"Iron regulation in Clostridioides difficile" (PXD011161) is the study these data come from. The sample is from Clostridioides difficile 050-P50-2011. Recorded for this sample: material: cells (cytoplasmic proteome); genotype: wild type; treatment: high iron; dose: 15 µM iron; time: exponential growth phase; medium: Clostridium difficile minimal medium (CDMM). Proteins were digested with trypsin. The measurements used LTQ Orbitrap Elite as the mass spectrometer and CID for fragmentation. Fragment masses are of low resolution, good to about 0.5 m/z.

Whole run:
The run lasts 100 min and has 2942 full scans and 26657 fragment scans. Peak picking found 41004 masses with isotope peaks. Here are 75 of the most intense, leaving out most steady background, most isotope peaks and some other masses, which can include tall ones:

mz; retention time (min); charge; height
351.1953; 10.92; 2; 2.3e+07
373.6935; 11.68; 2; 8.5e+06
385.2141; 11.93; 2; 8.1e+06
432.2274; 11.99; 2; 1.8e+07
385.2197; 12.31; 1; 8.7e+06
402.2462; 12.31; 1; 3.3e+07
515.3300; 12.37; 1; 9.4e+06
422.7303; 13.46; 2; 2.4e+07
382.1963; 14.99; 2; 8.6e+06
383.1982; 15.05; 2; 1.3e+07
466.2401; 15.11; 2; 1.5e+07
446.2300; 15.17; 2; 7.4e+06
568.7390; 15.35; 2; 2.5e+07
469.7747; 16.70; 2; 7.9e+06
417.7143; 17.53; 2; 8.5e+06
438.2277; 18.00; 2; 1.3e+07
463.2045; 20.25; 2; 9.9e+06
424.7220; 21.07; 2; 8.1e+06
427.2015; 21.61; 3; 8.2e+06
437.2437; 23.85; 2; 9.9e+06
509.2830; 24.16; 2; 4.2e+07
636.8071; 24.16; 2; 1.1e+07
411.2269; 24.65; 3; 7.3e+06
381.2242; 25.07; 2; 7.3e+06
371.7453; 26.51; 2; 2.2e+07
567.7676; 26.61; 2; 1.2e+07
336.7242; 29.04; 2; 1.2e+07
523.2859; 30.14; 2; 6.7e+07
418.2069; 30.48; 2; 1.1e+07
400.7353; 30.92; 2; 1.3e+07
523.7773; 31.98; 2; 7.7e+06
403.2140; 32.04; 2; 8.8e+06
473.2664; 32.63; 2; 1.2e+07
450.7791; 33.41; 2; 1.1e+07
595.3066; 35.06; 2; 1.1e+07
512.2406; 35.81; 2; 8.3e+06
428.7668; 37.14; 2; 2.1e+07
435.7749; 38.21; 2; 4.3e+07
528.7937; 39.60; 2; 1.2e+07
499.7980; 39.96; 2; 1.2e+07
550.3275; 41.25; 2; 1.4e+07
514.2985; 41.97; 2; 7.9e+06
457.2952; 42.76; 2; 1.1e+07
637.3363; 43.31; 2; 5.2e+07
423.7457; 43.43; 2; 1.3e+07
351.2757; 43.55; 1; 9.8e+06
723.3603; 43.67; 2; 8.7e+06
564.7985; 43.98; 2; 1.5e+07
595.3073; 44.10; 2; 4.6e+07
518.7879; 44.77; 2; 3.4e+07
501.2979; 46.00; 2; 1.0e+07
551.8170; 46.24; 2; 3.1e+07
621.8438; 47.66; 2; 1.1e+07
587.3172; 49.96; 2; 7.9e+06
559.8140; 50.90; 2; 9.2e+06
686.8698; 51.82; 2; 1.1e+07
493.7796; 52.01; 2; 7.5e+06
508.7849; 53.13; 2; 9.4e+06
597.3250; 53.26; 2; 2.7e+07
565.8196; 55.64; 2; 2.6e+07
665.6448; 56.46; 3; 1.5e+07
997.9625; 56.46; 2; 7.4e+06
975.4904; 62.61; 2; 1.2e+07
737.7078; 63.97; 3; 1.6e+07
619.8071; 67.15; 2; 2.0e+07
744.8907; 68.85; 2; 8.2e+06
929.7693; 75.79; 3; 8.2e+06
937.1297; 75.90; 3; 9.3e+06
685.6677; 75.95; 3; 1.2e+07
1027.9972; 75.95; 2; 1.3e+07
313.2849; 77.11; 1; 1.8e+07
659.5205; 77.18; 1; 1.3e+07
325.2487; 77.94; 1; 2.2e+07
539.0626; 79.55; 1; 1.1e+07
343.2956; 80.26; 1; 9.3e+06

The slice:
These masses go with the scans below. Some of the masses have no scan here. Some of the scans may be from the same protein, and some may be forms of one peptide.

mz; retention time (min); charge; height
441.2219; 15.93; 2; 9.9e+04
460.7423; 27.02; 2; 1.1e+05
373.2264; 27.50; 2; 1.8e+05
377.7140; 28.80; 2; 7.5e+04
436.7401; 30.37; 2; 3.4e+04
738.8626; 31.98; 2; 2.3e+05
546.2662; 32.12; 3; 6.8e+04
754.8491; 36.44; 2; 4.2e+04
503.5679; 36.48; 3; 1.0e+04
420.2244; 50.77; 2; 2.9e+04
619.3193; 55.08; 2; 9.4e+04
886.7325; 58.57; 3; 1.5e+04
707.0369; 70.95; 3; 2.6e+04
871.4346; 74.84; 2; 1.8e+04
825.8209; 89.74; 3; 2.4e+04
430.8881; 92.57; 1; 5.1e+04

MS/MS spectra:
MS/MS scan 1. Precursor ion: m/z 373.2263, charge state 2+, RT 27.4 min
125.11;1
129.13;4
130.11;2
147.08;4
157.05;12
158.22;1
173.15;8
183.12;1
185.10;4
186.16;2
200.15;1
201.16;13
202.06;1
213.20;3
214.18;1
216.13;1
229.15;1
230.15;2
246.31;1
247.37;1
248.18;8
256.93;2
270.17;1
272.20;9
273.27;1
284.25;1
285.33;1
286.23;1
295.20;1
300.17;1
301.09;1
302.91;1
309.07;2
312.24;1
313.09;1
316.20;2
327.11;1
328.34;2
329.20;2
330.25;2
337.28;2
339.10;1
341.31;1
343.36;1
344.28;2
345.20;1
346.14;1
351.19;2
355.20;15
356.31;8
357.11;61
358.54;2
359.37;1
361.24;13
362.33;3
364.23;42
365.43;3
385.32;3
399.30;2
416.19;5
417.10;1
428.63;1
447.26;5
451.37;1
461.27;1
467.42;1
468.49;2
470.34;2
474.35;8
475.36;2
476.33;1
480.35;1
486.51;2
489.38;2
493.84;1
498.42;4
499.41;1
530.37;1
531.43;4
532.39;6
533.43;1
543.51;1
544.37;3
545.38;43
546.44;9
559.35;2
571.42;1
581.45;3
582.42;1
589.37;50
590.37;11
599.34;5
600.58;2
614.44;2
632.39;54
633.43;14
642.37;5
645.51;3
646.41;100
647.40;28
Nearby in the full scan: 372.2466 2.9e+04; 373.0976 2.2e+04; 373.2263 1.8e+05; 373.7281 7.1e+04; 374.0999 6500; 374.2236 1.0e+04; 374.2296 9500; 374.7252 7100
Sequence: VGDIITK
Conf.: firm
From: Serine protease, HrtA family (CD630_32840, Q180C8)
Fragment assignments:
y1: 147.08
b2: 157.05
y2: 248.18
b3: 272.20
y3: 361.24
y3 iso1: 362.33
parent-H2O²⁺: 364.23
b4: 385.32
a5: 470.34
y4: 474.35
y4 iso1: 475.36
b5: 498.42
b5 iso1: 499.41
y5: 589.37
y5 iso1: 590.37
b6: 599.34
y6: 646.41
y6 iso1: 647.40

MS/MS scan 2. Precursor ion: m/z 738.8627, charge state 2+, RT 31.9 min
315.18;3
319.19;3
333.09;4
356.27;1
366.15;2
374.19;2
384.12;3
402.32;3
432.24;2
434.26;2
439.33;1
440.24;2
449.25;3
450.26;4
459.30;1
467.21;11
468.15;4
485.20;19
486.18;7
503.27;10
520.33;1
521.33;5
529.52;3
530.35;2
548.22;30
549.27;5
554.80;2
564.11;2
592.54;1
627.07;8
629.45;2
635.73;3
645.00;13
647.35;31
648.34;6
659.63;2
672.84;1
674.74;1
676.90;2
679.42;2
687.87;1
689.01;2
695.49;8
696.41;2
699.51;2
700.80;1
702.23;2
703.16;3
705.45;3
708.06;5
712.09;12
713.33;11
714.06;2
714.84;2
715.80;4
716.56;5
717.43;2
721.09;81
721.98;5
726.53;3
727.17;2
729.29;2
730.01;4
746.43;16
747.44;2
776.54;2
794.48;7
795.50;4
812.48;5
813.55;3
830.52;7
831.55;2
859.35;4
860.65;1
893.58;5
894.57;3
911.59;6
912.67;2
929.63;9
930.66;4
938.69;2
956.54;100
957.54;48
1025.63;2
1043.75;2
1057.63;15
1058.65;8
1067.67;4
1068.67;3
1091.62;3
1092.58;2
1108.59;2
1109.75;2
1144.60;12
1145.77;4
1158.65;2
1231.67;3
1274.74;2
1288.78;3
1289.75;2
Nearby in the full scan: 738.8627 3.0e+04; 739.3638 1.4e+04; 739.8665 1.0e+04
Sequence: STGSSTPIVVNDDGK
Conf.: firm
From: Serine protease, HrtA family (CD630_32840, Q180C8)
Fragment assignments:
b4-H2O: 315.18
y3: 319.19
b5-H2O: 402.32
y4: 434.26
b6-H2O: 503.27
b6: 521.33
y5: 548.22
y5 iso1: 549.27
y13²⁺: 645.00
y6: 647.35
y6 iso1: 648.34
y14²⁺: 695.49
y7: 746.43
y7 iso1: 747.44
b9-H2O: 812.48
b9-H2O iso1: 813.55
b9: 830.52
b9 iso1: 831.55
b10-H2O: 911.59
b10-H2O iso1: 912.67
b10: 929.63
b10 iso1: 930.66
y9: 956.54
y9 iso1: 957.54
y10: 1057.63
y10 iso1: 1058.65
y11: 1144.60
y11 iso1: 1145.77
b12: 1158.65
y12: 1231.67
y13: 1288.78
y13 iso1: 1289.75

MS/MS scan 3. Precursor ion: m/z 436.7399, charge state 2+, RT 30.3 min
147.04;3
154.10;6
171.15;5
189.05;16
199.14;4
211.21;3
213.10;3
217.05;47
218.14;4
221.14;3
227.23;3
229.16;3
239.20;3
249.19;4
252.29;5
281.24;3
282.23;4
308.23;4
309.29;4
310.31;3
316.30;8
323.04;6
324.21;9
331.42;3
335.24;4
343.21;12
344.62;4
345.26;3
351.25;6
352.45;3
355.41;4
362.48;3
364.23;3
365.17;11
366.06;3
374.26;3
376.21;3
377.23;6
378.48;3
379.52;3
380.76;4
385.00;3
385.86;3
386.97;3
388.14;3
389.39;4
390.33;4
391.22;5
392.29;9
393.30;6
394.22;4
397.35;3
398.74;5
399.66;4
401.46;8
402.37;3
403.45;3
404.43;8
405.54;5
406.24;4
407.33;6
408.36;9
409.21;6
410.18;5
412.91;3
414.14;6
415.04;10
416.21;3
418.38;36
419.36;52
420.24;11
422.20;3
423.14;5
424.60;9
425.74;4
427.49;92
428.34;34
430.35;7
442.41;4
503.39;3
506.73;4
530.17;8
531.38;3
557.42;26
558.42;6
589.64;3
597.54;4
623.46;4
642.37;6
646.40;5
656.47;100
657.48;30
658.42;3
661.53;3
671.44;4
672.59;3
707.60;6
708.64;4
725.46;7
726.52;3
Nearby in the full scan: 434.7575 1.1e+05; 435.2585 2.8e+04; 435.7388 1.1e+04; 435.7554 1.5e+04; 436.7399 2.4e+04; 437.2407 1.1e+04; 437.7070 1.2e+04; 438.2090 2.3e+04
Sequence: SEVDVPVK
Conf.: firm
From: Signal recognition particle receptor FtsY (ftsY, A0A9P3YNM3)
Fragment assignments:
y1: 147.04
a2: 189.05
b2-H2O: 199.14
b2: 217.05
b3: 316.30
y3: 343.21
parent-H2O²⁺: 427.49
y4: 442.41
b5: 530.17
y5: 557.42
y5 iso1: 558.42
y6: 656.47
y6 iso1: 657.48

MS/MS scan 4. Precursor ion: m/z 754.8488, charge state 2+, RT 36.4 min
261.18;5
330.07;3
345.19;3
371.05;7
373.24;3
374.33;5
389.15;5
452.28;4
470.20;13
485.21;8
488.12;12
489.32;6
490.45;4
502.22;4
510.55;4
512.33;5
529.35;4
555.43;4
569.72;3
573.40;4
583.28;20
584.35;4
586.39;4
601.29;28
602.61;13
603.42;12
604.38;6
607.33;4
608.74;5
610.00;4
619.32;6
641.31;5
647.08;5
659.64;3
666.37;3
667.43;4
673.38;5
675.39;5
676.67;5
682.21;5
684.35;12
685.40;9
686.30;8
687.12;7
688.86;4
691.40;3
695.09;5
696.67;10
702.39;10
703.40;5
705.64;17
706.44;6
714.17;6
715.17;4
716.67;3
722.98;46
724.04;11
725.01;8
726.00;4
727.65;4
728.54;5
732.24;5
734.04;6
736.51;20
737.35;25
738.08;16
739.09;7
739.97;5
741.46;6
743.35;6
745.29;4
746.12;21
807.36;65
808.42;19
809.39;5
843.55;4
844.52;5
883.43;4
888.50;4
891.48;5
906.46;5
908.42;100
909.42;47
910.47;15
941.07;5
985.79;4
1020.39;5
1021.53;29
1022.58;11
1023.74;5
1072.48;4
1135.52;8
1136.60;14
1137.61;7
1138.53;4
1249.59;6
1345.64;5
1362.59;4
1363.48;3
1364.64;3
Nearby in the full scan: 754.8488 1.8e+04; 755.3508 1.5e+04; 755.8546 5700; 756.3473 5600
Sequence: VGDTDITGM[+15.9949]NDLNK
Conf.: firm
From: Serine protease, HrtA family (CD630_32840, Q180C8)
Fragment assignments:
y2: 261.18
a4: 345.19
b4: 373.24
y3: 374.33
b5-H2O: 470.20
b5: 488.12
y4: 489.32
a6: 573.40
b6-H2O: 583.28
b6-H2O iso1: 584.35
y5-NH3: 586.39
b6: 601.29
y11²⁺: 619.32
b7-H2O: 684.35
b7: 702.39
b7 iso1: 703.40
y13²⁺: 705.64
parent-H2O²⁺: 746.12
y7: 807.36
y7 iso1: 808.42
y8-NH3: 891.48
b9: 906.46
y8: 908.42
y8 iso1: 909.42
b10: 1020.39
y9: 1021.53
y9 iso1: 1022.58
b11: 1135.52
y10: 1136.60
y10 iso1: 1137.61
b13-NH3: 1345.64
b13: 1362.59
b13 iso1: 1363.48

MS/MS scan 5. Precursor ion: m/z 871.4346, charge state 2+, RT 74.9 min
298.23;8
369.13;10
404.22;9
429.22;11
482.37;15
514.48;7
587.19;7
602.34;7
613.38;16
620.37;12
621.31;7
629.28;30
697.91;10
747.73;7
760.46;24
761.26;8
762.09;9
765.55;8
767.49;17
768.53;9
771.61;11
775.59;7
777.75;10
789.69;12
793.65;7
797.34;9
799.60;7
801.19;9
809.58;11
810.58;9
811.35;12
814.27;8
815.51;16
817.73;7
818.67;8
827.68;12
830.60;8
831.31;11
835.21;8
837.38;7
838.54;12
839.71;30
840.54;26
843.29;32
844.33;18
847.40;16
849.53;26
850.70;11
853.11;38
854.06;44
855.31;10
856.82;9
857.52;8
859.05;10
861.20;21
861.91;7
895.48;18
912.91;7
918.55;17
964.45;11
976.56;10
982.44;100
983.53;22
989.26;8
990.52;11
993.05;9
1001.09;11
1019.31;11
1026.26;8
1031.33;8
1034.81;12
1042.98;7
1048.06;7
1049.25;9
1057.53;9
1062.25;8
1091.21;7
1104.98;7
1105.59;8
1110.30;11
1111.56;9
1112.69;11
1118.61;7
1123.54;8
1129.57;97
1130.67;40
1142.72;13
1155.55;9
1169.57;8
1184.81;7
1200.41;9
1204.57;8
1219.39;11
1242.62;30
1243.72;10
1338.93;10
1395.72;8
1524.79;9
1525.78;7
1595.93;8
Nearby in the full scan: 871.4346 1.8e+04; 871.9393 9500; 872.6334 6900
Sequence: LSLDALFSQM[+15.9949]SEGSIK
Conf.: firm
From: Translation initiation factor IF-2 (infB, Q18BH4)
Fragment assignments:
y4: 404.22
b4: 429.22
b5-H2O: 482.37
y6-H2O: 602.34
b6: 613.38
y6: 620.37
b7: 760.46
y7: 767.49
y7 iso1: 768.53
y14²⁺: 771.61
b8: 847.40
y8: 895.48
y9-H2O: 964.45
y9: 982.44
y9 iso1: 983.53
b10-NH3: 1105.59
y10-H2O: 1111.56
y10: 1129.57
y10 iso1: 1130.67
y11: 1242.62
y11 iso1: 1243.72
b13: 1395.72
y14-NH3: 1524.79
y14-NH3 iso1: 1525.78
b15: 1595.93

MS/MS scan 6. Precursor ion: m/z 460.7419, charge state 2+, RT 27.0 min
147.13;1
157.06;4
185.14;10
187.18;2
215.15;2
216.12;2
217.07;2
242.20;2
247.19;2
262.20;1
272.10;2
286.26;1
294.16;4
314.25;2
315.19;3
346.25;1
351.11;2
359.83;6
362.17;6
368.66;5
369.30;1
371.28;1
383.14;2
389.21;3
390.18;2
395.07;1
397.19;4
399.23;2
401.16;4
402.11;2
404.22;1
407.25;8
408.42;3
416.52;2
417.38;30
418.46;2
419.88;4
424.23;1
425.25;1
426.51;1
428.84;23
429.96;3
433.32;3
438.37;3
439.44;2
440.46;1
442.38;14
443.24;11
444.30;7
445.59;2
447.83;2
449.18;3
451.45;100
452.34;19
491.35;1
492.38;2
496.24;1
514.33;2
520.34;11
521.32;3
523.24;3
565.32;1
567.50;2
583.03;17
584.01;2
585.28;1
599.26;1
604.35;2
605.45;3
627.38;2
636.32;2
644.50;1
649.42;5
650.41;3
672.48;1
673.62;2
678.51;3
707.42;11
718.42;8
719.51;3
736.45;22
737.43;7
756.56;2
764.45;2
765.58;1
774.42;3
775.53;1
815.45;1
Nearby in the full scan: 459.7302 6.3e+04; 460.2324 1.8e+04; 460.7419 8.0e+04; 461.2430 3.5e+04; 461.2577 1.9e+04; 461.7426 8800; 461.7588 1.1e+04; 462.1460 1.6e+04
Sequence: SPSEIIM[+15.9949]K
Conf.: firm
From: Translation initiation factor IF-2 (infB, Q18BH4)
Fragment assignments:
a2: 157.06
b2: 185.14
y2: 294.16
y3-H2O: 389.21
b4: 401.16
y3: 407.25
y3 iso1: 408.42
y7²⁺: 417.38
parent-H2O²⁺: 451.45
y4: 520.34
y4 iso1: 521.32
y5: 649.42
y6-H2O: 718.42
y6-H2O iso1: 719.51
y6: 736.45
y6 iso1: 737.43
b7: 774.42
b7 iso1: 775.53

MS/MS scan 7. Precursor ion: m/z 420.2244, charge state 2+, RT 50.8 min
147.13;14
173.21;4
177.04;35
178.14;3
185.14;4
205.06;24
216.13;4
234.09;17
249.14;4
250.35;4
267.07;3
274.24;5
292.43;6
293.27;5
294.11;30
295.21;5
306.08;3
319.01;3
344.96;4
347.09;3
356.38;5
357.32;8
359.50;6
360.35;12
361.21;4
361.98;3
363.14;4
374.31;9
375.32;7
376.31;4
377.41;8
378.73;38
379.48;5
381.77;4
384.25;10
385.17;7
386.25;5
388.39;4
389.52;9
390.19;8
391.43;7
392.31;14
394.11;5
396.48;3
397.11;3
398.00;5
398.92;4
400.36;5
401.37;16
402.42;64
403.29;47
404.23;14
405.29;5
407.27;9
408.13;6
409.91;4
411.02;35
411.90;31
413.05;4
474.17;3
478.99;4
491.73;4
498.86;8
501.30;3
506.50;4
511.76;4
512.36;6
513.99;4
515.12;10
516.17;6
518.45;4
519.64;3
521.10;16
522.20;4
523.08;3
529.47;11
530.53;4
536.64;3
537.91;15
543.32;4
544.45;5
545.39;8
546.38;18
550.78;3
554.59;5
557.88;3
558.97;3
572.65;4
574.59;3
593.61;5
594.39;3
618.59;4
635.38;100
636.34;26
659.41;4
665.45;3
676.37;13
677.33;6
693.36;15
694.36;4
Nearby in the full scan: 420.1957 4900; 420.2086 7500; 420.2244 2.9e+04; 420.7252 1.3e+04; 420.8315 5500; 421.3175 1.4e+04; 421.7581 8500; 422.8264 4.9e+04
Sequence: GFNNIFK
Conf.: good
From: Large ribosomal subunit protein uL15 (rplO, Q18CH7)
Fragment assignments:
y1: 147.13
a2: 177.04
b2: 205.06
y2: 294.11
y3: 407.27
parent-H2O²⁺: 411.02
y4: 521.10
y4 iso1: 522.20
b5: 546.38
y5: 635.38
y5 iso1: 636.34
b6-NH3: 676.37
b6-NH3 iso1: 677.33
b6: 693.36
b6 iso1: 694.36

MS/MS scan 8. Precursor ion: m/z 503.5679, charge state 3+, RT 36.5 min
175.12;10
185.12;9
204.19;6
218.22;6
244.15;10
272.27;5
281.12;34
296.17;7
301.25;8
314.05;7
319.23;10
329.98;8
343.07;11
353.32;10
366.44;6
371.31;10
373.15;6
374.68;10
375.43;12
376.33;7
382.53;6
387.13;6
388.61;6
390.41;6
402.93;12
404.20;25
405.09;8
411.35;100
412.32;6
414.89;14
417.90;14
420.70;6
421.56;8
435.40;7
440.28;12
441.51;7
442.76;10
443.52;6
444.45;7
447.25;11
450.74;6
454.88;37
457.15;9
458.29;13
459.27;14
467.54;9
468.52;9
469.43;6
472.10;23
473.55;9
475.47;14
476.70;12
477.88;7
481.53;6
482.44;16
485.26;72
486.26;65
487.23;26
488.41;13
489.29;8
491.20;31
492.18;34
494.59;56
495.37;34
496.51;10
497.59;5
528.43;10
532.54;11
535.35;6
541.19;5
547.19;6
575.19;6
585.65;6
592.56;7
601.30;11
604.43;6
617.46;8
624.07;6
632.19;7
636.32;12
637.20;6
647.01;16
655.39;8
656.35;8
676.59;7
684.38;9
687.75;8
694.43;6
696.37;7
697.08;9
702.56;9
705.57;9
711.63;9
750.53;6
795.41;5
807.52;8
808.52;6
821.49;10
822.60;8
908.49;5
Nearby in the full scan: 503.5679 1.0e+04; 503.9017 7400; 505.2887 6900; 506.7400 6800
The same neutral mass as scan 4, in a different charge state and at about the same time. The peaks in common include scan 4's b4, b6, y8 and y13²⁺.
Sequence: VGDTDITGM[+15.9949]NDLNK
Conf.: good
From: Serine protease, HrtA family (CD630_32840, Q180C8)
Fragment assignments:
a3 or y2-NH3: 244.15
b3: 272.27
b4: 373.15
y7²⁺: 404.20
y8²⁺: 454.88
b6: 601.30
y13²⁺: 705.57
y8: 908.49

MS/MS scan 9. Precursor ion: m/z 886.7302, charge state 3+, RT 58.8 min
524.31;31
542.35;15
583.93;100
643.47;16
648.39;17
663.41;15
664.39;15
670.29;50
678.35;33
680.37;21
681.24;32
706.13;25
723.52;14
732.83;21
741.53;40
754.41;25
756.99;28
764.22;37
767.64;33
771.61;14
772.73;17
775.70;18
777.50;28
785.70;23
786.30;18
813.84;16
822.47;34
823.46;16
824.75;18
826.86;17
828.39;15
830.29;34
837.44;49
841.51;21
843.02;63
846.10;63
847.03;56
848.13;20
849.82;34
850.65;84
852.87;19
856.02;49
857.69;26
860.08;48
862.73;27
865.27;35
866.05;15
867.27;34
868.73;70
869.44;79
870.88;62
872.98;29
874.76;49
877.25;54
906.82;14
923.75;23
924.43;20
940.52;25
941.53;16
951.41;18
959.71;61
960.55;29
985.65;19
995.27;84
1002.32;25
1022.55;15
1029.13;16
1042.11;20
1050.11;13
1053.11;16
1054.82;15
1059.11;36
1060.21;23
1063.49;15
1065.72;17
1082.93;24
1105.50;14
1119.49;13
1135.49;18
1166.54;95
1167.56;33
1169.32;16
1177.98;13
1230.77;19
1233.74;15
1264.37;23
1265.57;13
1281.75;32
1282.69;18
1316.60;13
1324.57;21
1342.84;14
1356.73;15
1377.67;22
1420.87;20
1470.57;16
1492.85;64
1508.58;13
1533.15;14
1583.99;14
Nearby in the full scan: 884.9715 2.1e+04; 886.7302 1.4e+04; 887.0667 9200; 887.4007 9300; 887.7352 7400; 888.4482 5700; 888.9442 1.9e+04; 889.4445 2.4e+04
Sequence: AIEDIQAAM[+15.9949]TGM[+15.9949]LDPEYVDEETGK
Conf.: firm
From: Translation initiation factor IF-2 (infB, Q18BH4)
Fragment assignments:
b5: 542.35
y10²⁺: 583.93
b6: 670.29
y6: 678.35
b7-H2O: 723.52
b7: 741.53
y13²⁺: 771.61
y7: 777.50
y15²⁺: 850.65
b16²⁺: 860.08
y8: 940.52
y8 iso1: 941.53
y17²⁺ or b9: 959.71
y18²⁺: 995.27
y19²⁺: 1059.11
y10: 1166.54
y10 iso1: 1167.56
b21²⁺: 1177.98
y11: 1281.75
y11 iso1: 1282.69
b13: 1377.67
b14: 1492.85

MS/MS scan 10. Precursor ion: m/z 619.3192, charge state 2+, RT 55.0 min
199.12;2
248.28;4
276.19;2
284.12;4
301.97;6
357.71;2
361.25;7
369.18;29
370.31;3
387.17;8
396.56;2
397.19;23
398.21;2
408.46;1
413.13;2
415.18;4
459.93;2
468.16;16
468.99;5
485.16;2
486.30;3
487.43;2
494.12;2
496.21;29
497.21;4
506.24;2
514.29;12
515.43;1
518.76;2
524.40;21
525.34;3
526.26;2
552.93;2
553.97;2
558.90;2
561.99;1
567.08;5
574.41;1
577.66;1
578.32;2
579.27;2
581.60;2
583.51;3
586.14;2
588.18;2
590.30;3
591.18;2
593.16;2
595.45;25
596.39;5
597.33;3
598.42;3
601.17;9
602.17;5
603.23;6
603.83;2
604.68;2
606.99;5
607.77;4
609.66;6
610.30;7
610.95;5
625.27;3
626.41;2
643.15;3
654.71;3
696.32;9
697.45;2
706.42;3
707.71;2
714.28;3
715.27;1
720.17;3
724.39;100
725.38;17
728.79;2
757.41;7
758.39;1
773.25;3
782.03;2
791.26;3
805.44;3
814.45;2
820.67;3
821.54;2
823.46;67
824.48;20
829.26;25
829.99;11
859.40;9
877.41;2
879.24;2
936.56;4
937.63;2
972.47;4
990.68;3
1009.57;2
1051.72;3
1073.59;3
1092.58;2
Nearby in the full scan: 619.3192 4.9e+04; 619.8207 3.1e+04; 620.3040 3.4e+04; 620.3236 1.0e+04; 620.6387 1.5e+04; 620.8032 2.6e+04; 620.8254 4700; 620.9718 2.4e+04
Sequence: EGDIVEAYITK
Conf.: firm
From: Translation initiation factor IF-2 (infB, Q18BH4)
Fragment assignments:
y2: 248.28
b3-H2O: 284.12
y3: 361.25
a4: 387.17
b4-H2O: 397.19
b4-H2O iso1: 398.21
b4: 415.18
a5: 486.30
b5-H2O: 496.21
b5-H2O iso1: 497.21
b5: 514.29
b5 iso1: 515.43
y4: 524.40
y4 iso1: 525.34
y5: 595.45
y5 iso1: 596.39
b6-H2O: 625.27
b7-H2O: 696.32
b7-H2O iso1: 697.45
y6-H2O: 706.42
b7: 714.28
b7 iso1: 715.27
y6: 724.39
y6 iso1: 725.38
y7-H2O: 805.44
y7: 823.46
y7 iso1: 824.48
b8-H2O: 859.40
b8: 877.41
y8: 936.56
y8 iso1: 937.63
b9-H2O: 972.47
b10-H2O: 1073.59

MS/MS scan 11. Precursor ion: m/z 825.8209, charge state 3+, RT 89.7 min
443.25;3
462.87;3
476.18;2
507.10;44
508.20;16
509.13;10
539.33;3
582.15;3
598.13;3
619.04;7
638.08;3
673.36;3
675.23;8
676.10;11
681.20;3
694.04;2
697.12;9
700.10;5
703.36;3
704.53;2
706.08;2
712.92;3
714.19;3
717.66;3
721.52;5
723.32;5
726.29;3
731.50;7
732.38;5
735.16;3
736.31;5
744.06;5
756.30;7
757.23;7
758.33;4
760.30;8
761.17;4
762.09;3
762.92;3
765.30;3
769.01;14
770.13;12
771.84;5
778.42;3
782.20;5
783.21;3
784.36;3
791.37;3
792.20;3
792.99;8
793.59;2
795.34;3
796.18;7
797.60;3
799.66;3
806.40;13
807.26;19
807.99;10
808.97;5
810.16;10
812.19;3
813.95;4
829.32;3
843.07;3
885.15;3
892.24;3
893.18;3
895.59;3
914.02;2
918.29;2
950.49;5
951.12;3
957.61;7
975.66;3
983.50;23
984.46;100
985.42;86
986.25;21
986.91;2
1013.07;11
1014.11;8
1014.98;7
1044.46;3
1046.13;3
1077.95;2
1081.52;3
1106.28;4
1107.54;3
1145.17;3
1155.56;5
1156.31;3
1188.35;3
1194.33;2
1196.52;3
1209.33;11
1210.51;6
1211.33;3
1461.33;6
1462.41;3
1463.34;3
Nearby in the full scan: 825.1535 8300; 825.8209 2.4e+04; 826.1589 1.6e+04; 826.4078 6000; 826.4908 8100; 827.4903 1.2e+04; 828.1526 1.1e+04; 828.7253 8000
Sequence: no confident match

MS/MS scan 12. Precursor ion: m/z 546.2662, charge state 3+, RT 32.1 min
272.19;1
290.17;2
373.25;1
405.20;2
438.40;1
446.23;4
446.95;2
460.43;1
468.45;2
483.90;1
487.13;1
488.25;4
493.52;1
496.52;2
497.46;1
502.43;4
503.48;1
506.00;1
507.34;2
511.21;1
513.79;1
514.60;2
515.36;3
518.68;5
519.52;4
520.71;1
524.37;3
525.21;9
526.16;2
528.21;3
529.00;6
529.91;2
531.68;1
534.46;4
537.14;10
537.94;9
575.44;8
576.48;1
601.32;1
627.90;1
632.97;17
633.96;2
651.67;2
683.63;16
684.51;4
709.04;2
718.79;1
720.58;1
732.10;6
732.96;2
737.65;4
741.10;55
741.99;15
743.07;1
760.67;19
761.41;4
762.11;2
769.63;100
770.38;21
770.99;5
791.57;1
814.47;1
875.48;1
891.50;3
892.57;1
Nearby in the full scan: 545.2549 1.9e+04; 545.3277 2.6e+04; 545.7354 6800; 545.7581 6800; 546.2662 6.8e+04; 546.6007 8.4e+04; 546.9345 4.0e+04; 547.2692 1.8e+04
Relative to scan 4, the neutral mass is about 128.09 Da heavier. Shared peaks include scan 4's b5. Moved by the same mass, divided by the ion's charge: scan 4's y3 to 502.43 (y4 here), y11²⁺ to 683.63 (y12²⁺ here), y13²⁺ to 769.63 (y14²⁺ here).
Sequence: VGDTDITGM[+15.9949]NDLNKK
Conf.: firm
From: Serine protease, HrtA family (CD630_32840, Q180C8)
Fragment assignments:
y8²⁺: 468.45
b5: 488.25
y4: 502.43
y4 iso1: 503.48
y9²⁺: 518.68
y10²⁺: 575.44
y11²⁺: 632.97
y12²⁺: 683.63
y13²⁺: 741.10
y14-H2O²⁺ or y14-NH3²⁺: 760.67
y14²⁺: 769.63

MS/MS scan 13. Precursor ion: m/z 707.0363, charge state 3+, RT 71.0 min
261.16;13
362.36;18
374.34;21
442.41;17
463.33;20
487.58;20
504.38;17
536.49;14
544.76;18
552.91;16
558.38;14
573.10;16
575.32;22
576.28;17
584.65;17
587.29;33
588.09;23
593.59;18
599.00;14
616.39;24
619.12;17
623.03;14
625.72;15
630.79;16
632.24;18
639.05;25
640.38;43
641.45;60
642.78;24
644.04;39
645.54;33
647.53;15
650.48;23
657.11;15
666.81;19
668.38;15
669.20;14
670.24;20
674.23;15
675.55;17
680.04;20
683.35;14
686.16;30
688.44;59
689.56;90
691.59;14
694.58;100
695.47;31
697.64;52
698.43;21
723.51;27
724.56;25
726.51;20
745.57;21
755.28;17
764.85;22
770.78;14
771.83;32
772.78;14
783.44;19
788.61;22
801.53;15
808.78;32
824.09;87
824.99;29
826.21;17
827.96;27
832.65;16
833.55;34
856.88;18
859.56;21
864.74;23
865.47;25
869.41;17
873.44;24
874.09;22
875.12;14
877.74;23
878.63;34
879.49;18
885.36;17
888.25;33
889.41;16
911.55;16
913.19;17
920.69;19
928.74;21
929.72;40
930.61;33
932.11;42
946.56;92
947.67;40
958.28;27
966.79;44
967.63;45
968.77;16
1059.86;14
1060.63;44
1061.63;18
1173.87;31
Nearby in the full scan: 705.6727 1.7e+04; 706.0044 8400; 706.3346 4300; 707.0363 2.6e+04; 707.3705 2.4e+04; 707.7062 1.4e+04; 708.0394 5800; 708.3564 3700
Sequence: VYQIAEELNISNEELINK
Conf.: firm
From: Translation initiation factor IF-2 (infB, Q18BH4)
Fragment assignments:
y3: 374.34
y4: 487.58
b4: 504.38
b5-NH3: 558.38
y10²⁺ or b10²⁺: 587.29
y5: 616.39
y11²⁺: 644.04
y6: 745.57
y14²⁺: 808.78
b7: 833.55
y7: 859.56
y8 or b8: 946.56
b9: 1060.63
b9 iso1: 1061.63
b10 or y10: 1173.87

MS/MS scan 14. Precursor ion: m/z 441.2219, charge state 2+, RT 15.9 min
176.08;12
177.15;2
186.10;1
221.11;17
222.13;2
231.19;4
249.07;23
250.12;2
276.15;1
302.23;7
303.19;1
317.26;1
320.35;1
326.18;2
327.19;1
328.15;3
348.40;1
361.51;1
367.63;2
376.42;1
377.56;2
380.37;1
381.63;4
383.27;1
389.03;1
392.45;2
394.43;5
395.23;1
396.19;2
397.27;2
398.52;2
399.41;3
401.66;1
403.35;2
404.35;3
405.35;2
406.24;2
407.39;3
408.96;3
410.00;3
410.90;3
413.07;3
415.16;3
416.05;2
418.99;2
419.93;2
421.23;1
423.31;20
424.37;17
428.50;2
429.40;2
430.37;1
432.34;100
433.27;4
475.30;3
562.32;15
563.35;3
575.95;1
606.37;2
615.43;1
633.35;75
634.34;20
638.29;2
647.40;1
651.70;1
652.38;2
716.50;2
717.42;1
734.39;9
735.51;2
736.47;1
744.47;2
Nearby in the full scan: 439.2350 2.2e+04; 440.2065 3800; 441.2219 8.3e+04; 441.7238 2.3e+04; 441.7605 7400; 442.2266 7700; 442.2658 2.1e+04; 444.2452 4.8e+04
Sequence: FTASAQEK
Conf.: firm
From: Large ribosomal subunit protein uL15 (rplO, Q18CH7)
Fragment assignments:
a2: 221.11
b2-H2O: 231.19
b2: 249.07
b3-H2O: 302.23
y3: 404.35
parent-H2O²⁺: 432.34
y4: 475.30
y5: 562.32
y5 iso1: 563.35
y6: 633.35
y6 iso1: 634.34
y7: 734.39

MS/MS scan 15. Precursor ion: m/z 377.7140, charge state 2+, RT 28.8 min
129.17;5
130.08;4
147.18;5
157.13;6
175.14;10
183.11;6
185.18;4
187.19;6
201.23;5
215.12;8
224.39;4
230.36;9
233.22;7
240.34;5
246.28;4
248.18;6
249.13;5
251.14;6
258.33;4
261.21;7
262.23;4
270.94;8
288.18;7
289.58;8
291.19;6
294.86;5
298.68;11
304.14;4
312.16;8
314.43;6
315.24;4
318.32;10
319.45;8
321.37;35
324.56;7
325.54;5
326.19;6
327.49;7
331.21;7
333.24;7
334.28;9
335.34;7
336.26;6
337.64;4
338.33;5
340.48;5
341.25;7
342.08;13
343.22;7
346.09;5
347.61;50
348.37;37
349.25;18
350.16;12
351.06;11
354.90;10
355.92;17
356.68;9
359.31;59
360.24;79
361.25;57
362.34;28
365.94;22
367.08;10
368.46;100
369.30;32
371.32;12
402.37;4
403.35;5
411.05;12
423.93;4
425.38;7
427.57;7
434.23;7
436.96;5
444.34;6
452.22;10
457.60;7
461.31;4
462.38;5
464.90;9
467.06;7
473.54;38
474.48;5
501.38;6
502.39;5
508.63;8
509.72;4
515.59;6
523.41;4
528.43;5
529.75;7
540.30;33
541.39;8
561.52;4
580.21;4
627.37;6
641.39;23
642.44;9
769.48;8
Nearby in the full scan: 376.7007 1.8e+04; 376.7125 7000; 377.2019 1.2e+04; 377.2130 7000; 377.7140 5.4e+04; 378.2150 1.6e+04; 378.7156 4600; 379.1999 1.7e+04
Sequence: none found

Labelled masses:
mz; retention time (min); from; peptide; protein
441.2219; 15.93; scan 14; FTASAQEK; rplO
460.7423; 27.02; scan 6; SPSEIIM[+15.9949]K; infB
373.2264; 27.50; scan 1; VGDIITK; Serine protease, HrtA family (Q180C8)
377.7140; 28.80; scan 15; no label; -
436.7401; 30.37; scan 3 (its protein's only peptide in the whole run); SEVDVPVK; ftsY (rests on one peptide)
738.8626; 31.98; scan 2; STGSSTPIVVNDDGK; Serine protease, HrtA family (Q180C8)
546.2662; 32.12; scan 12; VGDTDITGM[+15.9949]NDLNKK; Serine protease, HrtA family (Q180C8)
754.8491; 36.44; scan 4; VGDTDITGM[+15.9949]NDLNK; Serine protease, HrtA family (Q180C8)
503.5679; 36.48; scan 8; VGDTDITGM[+15.9949]NDLNK; Serine protease, HrtA family (Q180C8)
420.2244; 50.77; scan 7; GFNNIFK; rplO
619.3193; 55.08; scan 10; EGDIVEAYITK; infB
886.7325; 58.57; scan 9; AIEDIQAAM[+15.9949]TGM[+15.9949]LDPEYVDEETGK; infB
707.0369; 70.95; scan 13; VYQIAEELNISNEELINK; infB
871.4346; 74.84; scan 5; LSLDALFSQM[+15.9949]SEGSIK; infB
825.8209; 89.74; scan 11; no label; -
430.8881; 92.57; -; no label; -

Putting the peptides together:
- Scans 1, 2, 4, 8 and 12: 4 peptides of Serine protease, HrtA family (CD630_32840, Q180C8). These scans cover residues 38-52 and 311-332 of its 359 residues.
- Scans 5, 6, 9, 10 and 13: 5 peptides of Translation initiation factor IF-2 (infB, Q18BH4). These scans cover residues 6-23, 80-87, 429-444, 531-554 and 630-640 of its 646 residues.
- Scans 7 and 14: 2 peptides of Large ribosomal subunit protein uL15 (rplO, Q18CH7). These scans cover residues 65-71 and 129-136 of its 147 residues.